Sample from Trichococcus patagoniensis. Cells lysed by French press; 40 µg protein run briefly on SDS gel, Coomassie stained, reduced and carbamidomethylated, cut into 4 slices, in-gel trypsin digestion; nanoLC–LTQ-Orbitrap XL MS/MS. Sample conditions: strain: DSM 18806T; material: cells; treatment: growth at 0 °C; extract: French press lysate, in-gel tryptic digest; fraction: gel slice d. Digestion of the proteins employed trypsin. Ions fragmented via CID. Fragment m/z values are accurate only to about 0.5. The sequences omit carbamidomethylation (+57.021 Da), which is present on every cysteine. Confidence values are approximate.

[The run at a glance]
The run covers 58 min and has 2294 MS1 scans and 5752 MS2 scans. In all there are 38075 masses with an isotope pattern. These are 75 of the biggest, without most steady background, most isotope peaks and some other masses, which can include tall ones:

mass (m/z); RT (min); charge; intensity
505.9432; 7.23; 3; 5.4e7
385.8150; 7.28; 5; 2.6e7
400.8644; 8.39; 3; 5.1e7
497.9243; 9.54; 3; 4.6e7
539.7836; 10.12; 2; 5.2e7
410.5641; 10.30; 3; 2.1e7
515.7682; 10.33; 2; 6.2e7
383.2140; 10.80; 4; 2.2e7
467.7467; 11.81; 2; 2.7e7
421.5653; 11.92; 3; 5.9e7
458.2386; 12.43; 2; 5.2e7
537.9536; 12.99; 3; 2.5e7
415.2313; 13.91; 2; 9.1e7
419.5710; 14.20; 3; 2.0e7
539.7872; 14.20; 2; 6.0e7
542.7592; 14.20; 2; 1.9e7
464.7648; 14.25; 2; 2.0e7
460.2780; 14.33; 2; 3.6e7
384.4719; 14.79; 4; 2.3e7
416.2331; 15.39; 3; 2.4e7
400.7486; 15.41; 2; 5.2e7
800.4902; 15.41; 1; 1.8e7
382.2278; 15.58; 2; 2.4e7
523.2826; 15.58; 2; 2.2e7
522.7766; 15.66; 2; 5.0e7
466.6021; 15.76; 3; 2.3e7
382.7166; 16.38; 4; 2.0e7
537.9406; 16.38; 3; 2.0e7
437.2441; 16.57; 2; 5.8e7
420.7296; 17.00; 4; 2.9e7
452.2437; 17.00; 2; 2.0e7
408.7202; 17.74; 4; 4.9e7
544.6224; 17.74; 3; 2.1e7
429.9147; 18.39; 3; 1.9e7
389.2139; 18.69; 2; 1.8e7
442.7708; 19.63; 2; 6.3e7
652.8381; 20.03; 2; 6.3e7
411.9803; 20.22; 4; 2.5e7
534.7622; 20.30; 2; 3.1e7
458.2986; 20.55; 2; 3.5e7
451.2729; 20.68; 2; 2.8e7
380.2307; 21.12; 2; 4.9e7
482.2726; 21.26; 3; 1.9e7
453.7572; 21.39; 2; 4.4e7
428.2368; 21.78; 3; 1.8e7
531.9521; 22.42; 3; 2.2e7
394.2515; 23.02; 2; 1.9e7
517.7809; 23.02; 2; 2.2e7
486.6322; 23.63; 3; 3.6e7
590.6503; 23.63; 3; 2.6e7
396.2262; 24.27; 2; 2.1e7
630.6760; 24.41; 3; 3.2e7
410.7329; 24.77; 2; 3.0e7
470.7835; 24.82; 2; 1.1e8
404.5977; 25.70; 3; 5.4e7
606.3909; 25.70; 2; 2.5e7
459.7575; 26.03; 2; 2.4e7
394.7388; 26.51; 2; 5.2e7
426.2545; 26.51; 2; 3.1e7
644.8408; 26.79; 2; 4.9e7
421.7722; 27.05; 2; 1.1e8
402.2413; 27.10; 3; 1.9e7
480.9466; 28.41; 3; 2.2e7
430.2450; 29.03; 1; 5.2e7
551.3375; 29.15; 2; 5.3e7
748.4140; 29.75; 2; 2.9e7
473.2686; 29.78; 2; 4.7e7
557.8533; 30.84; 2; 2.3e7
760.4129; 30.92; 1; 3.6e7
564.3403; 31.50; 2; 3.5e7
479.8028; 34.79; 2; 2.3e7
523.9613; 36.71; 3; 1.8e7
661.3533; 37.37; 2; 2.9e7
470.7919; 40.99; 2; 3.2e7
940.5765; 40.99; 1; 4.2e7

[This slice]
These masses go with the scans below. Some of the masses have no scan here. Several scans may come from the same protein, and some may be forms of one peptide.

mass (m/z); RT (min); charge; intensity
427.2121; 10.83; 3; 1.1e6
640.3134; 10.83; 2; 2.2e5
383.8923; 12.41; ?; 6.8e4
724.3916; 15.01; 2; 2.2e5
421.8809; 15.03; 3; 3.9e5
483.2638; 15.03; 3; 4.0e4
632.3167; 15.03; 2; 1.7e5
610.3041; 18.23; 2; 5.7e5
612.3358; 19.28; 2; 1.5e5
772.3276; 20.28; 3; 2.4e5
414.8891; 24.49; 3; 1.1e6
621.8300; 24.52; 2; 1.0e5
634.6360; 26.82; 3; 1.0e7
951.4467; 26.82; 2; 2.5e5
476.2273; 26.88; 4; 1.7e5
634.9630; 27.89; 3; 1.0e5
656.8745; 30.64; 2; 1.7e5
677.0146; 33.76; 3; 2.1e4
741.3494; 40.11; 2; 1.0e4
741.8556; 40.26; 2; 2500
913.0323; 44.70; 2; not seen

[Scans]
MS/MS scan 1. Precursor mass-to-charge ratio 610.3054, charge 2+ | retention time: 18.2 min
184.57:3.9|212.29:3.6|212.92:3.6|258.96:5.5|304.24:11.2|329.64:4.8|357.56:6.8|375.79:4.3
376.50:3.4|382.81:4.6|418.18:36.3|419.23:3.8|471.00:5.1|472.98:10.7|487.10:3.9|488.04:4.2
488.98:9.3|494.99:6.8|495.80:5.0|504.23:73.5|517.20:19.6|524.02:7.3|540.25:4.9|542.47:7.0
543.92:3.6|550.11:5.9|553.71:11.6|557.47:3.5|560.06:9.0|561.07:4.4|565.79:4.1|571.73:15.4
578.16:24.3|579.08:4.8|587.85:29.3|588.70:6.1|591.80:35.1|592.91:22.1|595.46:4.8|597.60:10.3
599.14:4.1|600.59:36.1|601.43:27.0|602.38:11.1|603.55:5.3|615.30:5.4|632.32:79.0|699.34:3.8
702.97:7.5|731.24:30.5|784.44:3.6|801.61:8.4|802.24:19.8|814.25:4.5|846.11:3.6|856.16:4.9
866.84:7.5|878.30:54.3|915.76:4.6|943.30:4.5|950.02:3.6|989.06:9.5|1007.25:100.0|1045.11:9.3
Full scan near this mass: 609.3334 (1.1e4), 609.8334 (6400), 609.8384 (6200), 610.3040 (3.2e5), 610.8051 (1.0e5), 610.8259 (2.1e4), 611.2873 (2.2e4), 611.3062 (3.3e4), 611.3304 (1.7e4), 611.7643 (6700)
Peptide: LVEM[+15.9949]VDVNER [99%]
From: 16S rRNA m(2)G 1207 methyltransferase (C8U37_1114, A0A2T5IJC3)
Fragment assignments:
304.24: y2
418.18: y3
517.20: y4
632.32: y5
731.24: y6
878.30: y7
1007.25: y8
504.23: y8^2
553.71: y9^2
212.92: b2
488.98: b4
802.24: b7
471.00: b4-H2O
419.23: y3+i

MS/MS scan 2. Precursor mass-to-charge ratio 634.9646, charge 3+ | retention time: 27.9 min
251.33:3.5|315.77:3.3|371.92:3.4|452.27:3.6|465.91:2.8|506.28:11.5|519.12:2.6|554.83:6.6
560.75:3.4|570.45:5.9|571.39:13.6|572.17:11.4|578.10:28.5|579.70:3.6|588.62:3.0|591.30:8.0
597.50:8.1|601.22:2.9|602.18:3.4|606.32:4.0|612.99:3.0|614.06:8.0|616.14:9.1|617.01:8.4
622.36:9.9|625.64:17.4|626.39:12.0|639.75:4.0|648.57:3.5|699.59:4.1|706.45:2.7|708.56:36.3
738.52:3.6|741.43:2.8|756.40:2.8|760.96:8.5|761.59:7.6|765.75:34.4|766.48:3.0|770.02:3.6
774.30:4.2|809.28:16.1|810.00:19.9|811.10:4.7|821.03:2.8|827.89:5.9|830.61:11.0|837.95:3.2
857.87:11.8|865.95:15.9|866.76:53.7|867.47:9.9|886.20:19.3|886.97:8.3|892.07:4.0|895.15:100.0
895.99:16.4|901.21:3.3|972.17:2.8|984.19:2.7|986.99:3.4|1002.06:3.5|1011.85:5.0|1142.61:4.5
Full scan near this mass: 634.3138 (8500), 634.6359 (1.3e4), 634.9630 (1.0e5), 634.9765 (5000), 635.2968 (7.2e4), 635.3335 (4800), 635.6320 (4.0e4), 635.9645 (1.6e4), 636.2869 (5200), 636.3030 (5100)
Peptide: IGN[+0.9840]SDFQEIHPCESLR [45%]; else IGNSDFQ[+0.9840]EIHPCESLR [35%]; else IGNSDFQEIHPCESLR isolated at M+1 [15%]
From: Uncharacterized protein (C8U37_10779, A0A2T5ILL4)
Fragment assignments, taking the likeliest candidate:
506.28: y8^2
708.56: y11^2
765.75: y12^2
809.28: y13^2
866.76: y14^2
895.15: y15^2
597.50: y15^3
1142.61: b10
857.87: y14-H2O^2

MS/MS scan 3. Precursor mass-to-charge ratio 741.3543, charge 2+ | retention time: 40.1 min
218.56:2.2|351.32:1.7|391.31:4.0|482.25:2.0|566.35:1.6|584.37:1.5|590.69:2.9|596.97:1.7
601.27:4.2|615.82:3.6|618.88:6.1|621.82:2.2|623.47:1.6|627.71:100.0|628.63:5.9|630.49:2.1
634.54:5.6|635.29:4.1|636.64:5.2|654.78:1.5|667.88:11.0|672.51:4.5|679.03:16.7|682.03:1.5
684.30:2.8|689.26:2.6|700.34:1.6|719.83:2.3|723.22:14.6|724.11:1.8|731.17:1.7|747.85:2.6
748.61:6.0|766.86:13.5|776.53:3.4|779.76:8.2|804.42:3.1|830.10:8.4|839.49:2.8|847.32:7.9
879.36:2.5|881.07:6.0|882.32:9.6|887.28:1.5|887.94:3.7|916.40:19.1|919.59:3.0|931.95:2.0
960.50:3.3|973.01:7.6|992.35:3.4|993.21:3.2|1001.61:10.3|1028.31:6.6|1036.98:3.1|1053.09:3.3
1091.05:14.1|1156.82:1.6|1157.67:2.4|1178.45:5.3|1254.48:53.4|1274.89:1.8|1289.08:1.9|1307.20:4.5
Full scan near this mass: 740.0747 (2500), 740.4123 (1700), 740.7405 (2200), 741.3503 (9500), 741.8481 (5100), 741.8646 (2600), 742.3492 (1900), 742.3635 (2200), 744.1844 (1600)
Peptide: NLPEFFVDESER [99%]
From: Putative OsmC-like protein (C8U37_12823, A0A2T5I9J5)
Fragment assignments:
635.29: y5
1028.31: y8
1254.48: y10
627.71: y10^2
684.30: y11^2
601.27: b5
847.32: b7
1178.45: b10

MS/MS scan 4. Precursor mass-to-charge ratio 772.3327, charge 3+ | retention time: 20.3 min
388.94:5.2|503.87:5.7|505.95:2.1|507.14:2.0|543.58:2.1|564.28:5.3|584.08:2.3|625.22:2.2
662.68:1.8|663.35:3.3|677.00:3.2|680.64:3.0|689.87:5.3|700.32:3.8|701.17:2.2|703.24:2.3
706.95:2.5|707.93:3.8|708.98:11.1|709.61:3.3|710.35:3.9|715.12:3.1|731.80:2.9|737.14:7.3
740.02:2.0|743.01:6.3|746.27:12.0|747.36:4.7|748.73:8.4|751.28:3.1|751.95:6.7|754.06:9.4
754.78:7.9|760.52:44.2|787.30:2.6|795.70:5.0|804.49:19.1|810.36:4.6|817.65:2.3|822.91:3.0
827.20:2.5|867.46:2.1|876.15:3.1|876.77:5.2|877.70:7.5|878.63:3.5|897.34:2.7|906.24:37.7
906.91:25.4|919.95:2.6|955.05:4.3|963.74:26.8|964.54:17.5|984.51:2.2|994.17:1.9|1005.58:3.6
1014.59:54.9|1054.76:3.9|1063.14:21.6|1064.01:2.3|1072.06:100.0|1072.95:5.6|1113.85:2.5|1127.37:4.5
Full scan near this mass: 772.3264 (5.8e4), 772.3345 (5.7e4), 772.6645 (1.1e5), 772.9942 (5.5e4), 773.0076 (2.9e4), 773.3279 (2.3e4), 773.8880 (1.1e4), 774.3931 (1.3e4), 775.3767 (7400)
Peptide: ATDTDGFDNEHQSSFVSSENK [99%]
From: Uncharacterized protein (C8U37_10779, A0A2T5ILL4)
Fragment assignments:
810.36: y7
625.22: y11^2
804.49: y14^2
877.70: y15^2
906.24: y16^2
1014.59: y18^2
1072.06: y19^2
748.73: y20^3
388.94: b4
963.74: y17^2 or b18^2
1063.14: y19-H2O^2 or y19-NH3^2

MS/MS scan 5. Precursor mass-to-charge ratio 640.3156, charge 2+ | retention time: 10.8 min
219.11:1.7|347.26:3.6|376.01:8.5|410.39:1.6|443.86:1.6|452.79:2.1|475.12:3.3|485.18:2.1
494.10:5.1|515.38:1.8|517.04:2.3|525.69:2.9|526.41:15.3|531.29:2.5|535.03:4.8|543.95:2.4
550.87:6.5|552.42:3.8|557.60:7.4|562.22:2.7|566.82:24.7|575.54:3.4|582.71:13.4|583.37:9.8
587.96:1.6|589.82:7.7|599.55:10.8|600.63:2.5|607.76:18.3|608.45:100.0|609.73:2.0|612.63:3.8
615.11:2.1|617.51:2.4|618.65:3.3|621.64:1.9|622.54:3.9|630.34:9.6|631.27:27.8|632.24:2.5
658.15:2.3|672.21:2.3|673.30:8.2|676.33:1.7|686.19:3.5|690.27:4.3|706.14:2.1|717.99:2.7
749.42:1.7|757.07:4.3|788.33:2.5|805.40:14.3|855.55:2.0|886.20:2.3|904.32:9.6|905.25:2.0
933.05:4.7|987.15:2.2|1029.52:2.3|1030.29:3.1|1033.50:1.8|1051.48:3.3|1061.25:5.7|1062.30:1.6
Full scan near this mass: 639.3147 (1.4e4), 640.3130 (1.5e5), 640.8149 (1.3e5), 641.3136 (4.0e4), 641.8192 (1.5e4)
Peptide: DLM[+15.9949]VDQSKKAE [99%]
From: Large-conductance mechanosensitive channel (mscL, A0A2T5IFN9)
Fragment assignments:
347.26: y3
904.32: y8
452.79: y8^2
1051.48: y9
526.41: y9^2
582.71: y10^2
376.01: b3
1061.25: b9
566.82: b10^2
672.21: y6-H2O
673.30: y6-NH3
805.40: y7 or b7
631.27: prec-H2O^2
905.25: y8+i
1062.30: b9+i

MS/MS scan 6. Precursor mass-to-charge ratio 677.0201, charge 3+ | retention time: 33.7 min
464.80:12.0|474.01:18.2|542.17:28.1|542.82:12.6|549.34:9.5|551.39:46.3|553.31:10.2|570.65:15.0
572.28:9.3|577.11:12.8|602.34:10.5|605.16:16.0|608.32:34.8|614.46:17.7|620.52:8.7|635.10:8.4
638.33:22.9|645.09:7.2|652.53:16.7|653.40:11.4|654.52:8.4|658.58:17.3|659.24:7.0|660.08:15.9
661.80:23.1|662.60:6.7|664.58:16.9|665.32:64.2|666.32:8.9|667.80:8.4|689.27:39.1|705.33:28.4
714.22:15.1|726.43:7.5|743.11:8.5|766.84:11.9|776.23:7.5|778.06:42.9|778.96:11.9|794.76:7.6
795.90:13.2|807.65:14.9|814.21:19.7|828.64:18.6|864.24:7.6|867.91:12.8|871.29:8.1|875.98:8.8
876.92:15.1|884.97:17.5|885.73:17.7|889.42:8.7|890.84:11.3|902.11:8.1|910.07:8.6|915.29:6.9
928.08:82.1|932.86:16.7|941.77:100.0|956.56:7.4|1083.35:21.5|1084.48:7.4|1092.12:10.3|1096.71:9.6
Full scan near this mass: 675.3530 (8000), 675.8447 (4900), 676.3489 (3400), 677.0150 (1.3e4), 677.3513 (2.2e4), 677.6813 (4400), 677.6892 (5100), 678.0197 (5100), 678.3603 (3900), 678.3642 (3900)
Peptide: M[+15.9949]HTSVLENPDSISQTILK [99%]
From: Flotillin-like protein FloA (floA, A0A2T5IAC3)
Fragment assignments:
474.01: y4
602.34: y5
689.27: y6
889.42: y8
551.39: y10^2
608.32: y11^2
814.21: b7
928.08: b8
464.80: b8^2
570.65: b10^2
714.22: b13^2
778.06: b14^2
828.64: b15^2
871.29: y8-H2O
941.77: b17^2 or y17^2

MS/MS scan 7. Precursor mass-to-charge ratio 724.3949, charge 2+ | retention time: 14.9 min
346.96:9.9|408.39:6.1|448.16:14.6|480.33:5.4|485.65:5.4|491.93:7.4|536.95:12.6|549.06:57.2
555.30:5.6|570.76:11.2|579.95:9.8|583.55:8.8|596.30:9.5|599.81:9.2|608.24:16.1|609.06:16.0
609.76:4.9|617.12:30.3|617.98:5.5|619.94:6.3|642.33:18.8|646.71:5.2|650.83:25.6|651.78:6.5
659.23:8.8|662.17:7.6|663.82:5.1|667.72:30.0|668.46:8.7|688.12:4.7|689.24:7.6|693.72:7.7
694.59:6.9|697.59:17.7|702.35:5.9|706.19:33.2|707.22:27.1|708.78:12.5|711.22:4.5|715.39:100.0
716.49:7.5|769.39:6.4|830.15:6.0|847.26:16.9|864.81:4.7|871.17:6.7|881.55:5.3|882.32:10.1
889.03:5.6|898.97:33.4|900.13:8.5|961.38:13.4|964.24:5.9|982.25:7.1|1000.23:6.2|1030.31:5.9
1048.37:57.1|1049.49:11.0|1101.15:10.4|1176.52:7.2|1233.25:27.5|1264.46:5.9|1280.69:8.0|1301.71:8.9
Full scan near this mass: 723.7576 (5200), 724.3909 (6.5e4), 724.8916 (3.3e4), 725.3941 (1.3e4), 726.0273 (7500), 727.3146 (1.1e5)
Peptide: ITGQSNQGITTTVK [99%]
From: Putative OsmC-like protein (C8U37_12823, A0A2T5I9J5)
Fragment assignments:
346.96: y3
448.16: y4
549.06: y5
662.17: y6
847.26: y8
961.38: y9
1048.37: y10
1176.52: y11
1233.25: y12
617.12: y12^2
667.72: y13^2
898.97: b9
1000.23: b10
1101.15: b11
830.15: y8-NH3
1030.31: y10-H2O
608.24: y12-H2O^2
711.22: b7-H2O
882.32: b9-NH3
982.25: b10-H2O
871.17: a9
715.39: prec-H2O^2
900.13: b9+i
1049.49: y10+i

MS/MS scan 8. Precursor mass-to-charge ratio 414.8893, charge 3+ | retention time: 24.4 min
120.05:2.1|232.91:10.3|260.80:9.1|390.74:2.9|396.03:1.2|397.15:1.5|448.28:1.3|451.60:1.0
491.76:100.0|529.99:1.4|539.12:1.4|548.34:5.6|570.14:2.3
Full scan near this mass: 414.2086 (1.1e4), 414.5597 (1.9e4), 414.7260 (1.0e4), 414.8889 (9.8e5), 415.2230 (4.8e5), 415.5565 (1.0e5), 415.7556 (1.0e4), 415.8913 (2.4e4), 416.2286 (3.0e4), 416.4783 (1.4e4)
Peptide: FISDSGVFSKR [90%]
From: 16S rRNA m(2)G 1207 methyltransferase (C8U37_1114, A0A2T5IJC3)
Fragment assignments:
390.74: y7^2
491.76: y9^2
548.34: y10^2

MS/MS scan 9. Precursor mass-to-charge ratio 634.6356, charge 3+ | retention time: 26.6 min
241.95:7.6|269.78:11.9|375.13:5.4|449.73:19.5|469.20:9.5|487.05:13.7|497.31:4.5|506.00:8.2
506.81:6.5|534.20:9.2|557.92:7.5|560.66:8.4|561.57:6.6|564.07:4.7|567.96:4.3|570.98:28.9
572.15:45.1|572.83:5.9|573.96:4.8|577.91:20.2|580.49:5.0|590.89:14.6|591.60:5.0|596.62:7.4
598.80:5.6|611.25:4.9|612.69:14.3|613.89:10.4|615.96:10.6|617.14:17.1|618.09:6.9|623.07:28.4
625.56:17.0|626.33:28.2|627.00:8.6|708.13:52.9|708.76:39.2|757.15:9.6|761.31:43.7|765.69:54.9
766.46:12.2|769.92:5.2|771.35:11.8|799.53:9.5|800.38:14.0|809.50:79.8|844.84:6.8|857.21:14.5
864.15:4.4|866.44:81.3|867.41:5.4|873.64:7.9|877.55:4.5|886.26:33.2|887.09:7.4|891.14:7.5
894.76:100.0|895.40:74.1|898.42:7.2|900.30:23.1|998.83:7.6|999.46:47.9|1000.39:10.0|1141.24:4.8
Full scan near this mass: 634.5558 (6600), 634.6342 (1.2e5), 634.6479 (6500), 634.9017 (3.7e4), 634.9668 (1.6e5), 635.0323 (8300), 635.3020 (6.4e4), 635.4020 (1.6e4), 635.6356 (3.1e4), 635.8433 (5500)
Peptide: IGNSDFQEIHPCESLR [99%]
From: Uncharacterized protein (C8U37_10779, A0A2T5ILL4)
Fragment assignments:
761.31: y6
898.42: y7
449.73: y7^2
570.98: y9^2
708.13: y11^2
765.69: y12^2
809.50: y13^2
866.44: y14^2
894.76: y15^2
487.05: b5
497.31: y8-H2O^2
800.38: y13-H2O^2
469.20: b5-H2O
617.14: b6-NH3
618.09: b6-NH3+i

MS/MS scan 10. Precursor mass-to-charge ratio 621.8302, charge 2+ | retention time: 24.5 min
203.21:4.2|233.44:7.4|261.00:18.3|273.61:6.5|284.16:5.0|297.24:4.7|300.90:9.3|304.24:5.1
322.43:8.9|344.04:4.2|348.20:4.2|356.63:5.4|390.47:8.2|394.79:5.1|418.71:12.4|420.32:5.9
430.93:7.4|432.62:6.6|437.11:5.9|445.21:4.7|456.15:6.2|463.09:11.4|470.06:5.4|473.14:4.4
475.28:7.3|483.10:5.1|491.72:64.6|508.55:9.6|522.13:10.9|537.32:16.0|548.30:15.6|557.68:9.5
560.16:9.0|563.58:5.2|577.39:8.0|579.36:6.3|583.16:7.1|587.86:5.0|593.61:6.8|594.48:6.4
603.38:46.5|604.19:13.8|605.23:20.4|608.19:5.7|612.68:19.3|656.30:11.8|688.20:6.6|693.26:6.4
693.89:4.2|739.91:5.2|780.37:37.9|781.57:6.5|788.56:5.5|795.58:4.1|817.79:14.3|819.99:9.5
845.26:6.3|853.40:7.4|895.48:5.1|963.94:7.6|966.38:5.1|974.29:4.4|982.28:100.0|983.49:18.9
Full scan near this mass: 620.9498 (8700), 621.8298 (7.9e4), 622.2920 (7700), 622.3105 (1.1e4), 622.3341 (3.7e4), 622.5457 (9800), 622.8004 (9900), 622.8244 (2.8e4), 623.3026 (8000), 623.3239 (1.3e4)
Peptide: FISDSGVFSKR [99%]
From: 16S rRNA m(2)G 1207 methyltransferase (C8U37_1114, A0A2T5IJC3)
Fragment assignments:
537.32: y4
693.26: y6
780.37: y7
895.48: y8
982.28: y9
491.72: y9^2
548.30: y10^2
261.00: b2
348.20: b3
463.09: b4
853.40: b8
445.21: b4-H2O
688.20: b7-H2O
522.13: a5
612.68: prec-H2O^2
781.57: y7+i

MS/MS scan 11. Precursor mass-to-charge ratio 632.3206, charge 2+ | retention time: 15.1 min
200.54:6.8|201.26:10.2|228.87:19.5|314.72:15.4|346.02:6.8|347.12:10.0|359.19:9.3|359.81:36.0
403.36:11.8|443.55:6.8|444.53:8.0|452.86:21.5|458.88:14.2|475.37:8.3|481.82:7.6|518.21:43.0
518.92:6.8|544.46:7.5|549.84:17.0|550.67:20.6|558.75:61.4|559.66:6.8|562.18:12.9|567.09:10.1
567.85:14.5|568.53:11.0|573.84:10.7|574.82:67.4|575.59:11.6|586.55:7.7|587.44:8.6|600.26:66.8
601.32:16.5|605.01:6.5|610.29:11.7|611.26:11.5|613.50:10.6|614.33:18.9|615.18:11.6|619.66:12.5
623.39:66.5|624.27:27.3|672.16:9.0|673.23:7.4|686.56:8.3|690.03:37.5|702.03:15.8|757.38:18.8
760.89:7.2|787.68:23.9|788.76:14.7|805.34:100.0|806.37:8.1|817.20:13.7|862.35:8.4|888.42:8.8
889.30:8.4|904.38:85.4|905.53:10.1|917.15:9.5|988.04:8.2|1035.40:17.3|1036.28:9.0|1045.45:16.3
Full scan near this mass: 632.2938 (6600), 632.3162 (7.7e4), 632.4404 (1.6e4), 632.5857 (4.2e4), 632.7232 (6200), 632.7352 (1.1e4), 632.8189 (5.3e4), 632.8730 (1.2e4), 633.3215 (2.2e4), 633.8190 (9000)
Relative to scan 5, the neutral mass is about 15.99 Da lighter. The peaks in common include scan 5's y3 and y8. Shifted by that mass, divided by the ion's charge: scan 5's b3 to 359.81, b9 to 1045.45, b10^2 to 558.75, y9 to 1035.40, y9^2 to 518.21.
Peptide: DLMVDQSKKAE [99%]
From: Large-conductance mechanosensitive channel (mscL, A0A2T5IFN9)
Fragment assignments:
347.12: y3
562.18: y5
690.03: y6
805.34: y7
904.38: y8
1035.40: y9
518.21: y9^2
574.82: y10^2
228.87: b2
359.81: b3
458.88: b4
573.84: b5
702.03: b6
917.15: b8
1045.45: b9
558.75: b10^2
672.16: y6-H2O
443.55: y8-H2O^2
623.39: prec-H2O^2
806.37: y7+i
905.53: y8+i
1036.28: y9+i

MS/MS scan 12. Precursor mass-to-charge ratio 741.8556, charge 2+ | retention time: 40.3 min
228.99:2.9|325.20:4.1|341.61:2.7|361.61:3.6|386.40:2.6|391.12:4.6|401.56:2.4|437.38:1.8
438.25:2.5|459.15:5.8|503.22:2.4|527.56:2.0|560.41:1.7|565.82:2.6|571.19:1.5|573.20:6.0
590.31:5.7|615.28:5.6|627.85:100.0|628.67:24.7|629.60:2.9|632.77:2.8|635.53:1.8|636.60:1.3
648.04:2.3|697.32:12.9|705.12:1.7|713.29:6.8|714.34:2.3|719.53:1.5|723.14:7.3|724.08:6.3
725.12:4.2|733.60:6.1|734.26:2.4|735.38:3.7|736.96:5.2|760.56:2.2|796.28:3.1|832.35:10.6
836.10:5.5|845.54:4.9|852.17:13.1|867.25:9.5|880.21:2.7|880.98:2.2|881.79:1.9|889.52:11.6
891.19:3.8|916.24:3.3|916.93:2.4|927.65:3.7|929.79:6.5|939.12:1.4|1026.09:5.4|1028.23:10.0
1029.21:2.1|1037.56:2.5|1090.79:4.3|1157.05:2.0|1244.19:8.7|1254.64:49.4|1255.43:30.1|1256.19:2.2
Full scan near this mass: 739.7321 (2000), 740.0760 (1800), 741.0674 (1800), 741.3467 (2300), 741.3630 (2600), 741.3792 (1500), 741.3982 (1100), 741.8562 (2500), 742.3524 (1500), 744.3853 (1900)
Peptide: NLPEFFVDESER isolated at M+1 [95%]
From: Putative OsmC-like protein (C8U37_12823, A0A2T5I9J5)
Fragment assignments:
391.12: y3
734.26: y6
1028.23: y8
1254.64: y10
627.85: y10^2
325.20: b3
503.22: y4-NH3
573.20: a5
1029.21: y8+i

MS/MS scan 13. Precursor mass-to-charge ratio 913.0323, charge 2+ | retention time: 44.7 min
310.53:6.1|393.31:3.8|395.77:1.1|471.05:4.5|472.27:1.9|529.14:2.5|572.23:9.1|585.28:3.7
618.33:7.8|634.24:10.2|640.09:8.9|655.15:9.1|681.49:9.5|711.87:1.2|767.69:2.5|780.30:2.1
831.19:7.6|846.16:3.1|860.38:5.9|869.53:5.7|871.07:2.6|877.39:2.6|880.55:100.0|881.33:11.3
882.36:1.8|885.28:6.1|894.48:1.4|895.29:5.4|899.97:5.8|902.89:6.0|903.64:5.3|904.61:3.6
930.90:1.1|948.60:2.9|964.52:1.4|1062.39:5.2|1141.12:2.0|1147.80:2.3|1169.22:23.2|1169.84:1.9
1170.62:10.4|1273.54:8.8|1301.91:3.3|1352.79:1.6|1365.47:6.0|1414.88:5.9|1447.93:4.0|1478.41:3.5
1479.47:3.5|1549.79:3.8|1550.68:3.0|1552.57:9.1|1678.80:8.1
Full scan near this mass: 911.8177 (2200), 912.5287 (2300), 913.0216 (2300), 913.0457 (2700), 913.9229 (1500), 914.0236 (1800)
Peptide: none found

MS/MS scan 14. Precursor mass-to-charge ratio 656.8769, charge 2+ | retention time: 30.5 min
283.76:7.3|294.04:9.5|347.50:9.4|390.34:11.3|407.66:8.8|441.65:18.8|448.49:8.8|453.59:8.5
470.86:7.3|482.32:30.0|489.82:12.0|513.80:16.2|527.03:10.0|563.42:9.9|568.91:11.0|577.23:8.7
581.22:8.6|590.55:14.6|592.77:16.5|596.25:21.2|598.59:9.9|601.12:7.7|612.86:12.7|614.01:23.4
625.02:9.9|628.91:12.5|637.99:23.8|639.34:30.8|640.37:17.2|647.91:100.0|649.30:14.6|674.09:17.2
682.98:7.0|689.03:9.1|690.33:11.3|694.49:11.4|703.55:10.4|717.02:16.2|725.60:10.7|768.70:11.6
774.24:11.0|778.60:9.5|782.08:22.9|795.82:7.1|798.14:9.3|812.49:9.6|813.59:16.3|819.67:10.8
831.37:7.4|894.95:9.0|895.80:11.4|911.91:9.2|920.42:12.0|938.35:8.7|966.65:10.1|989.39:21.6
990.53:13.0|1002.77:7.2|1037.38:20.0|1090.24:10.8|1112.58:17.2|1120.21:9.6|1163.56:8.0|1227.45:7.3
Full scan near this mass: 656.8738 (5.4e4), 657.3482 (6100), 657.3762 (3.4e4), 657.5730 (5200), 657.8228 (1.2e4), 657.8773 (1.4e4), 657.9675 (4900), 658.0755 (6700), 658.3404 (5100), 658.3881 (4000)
Peptide: QFAAIVSNPPIR [99%]
From: 16S rRNA m(2)G 1207 methyltransferase (C8U37_1114, A0A2T5IJC3)
Fragment assignments:
482.32: y4
596.25: y5
682.98: y6
782.08: y7
1037.38: y10
592.77: y11^2
717.02: b7
831.37: b8
647.91: prec-H2O^2

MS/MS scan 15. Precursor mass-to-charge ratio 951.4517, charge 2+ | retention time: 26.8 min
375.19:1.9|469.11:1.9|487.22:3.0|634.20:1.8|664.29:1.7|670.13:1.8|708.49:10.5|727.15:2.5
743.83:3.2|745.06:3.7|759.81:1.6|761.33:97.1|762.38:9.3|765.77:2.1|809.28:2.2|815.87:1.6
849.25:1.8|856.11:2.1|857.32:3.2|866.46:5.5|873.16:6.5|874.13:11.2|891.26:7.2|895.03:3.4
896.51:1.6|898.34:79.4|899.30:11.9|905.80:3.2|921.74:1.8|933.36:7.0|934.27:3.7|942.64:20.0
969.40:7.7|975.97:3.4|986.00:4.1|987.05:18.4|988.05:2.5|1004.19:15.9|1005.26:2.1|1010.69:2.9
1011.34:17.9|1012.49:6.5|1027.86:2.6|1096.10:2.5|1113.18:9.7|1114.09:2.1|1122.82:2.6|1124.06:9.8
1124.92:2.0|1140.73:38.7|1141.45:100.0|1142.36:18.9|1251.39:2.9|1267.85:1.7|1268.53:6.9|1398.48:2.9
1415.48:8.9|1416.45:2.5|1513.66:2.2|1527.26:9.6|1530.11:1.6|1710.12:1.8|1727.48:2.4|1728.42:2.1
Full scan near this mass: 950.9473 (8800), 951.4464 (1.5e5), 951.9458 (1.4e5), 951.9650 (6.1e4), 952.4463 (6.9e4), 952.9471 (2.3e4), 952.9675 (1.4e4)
Same neutral mass as scan 9, in a different charge state and at about the same time. The peaks in common include that scan's y6, y7, y11^2, y12^2, y13^2, y14^2 and y15^2.
Peptide: IGNSDFQEIHPCESLR [99%]
From: Uncharacterized protein (C8U37_10779, A0A2T5ILL4)
Fragment assignments:
375.19: y3
664.29: y5
761.33: y6
898.34: y7
1011.34: y8
1140.73: y9
1268.53: y10
1415.48: y11
708.49: y11^2
765.77: y12^2
809.28: y13^2
866.46: y14^2
895.03: y15^2
634.20: b6
891.26: b8
1004.19: b9
1141.45: b10
1251.39: y10-NH3
1513.66: y12-NH3
857.32: y14-H2O^2
469.11: b5-H2O
745.06: b7-NH3
873.16: b8-H2O
874.13: b8-NH3
942.64: prec-H2O^2
899.30: y7+i
1005.26: b9+i
1012.49: y8+i
1142.36: b10+i
1416.45: y11+i

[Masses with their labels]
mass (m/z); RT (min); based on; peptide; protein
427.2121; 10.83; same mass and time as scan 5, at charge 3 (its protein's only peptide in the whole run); DLM[+15.9949]VDQSKKAE; mscL (rests on one peptide)
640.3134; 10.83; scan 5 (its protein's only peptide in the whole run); DLM[+15.9949]VDQSKKAE; mscL (rests on one peptide)
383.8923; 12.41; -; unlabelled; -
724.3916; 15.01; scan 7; ITGQSNQGITTTVK; Putative OsmC-like protein (A0A2T5I9J5)
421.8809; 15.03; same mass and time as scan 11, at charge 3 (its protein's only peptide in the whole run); DLMVDQSKKAE; mscL (rests on one peptide)
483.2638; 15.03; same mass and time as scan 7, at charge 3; ITGQSNQGITTTVK; Putative OsmC-like protein (A0A2T5I9J5)
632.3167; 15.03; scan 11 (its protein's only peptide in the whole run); DLMVDQSKKAE; mscL (rests on one peptide)
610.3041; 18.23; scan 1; LVEM[+15.9949]VDVNER; 16S rRNA m(2)G 1207 methyltransferase (A0A2T5IJC3)
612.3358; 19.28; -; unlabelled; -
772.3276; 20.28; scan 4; ATDTDGFDNEHQSSFVSSENK; Uncharacterized protein (A0A2T5ILL4)
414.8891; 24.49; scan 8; FISDSGVFSKR; 16S rRNA m(2)G 1207 methyltransferase (A0A2T5IJC3)
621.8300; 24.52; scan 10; FISDSGVFSKR; 16S rRNA m(2)G 1207 methyltransferase (A0A2T5IJC3)
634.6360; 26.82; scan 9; IGNSDFQEIHPCESLR; Uncharacterized protein (A0A2T5ILL4)
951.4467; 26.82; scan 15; IGNSDFQEIHPCESLR; Uncharacterized protein (A0A2T5ILL4)
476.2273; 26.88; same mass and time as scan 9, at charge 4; IGNSDFQEIHPCESLR; Uncharacterized protein (A0A2T5ILL4)
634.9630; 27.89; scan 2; IGN[+0.9840]SDFQEIHPCESLR (modification uncertain); Uncharacterized protein (A0A2T5ILL4)
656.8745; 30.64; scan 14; QFAAIVSNPPIR; 16S rRNA m(2)G 1207 methyltransferase (A0A2T5IJC3)
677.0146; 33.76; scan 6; M[+15.9949]HTSVLENPDSISQTILK; floA
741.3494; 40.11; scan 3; NLPEFFVDESER; Putative OsmC-like protein (A0A2T5I9J5)
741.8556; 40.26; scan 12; NLPEFFVDESER isolated at M+1; Putative OsmC-like protein (A0A2T5I9J5)
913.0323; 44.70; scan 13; unlabelled; -

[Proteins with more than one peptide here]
- Scans 1, 8, 10 and 14: 3 peptides of 16S rRNA m(2)G 1207 methyltransferase (C8U37_1114, A0A2T5IJC3). These scans cover residues 30-40, 85-94 and 127-138 of its 202 residues.
- Scans 2, 4, 9 and 15: 2 peptides of Uncharacterized protein (C8U37_10779, A0A2T5ILL4). These scans cover residues 40-55 and 119-139 of its 158 residues.
- Scans 3, 7 and 12: 2 peptides of Putative OsmC-like protein (C8U37_12823, A0A2T5I9J5). These scans cover residues 11-24 and 27-38 of its 151 residues.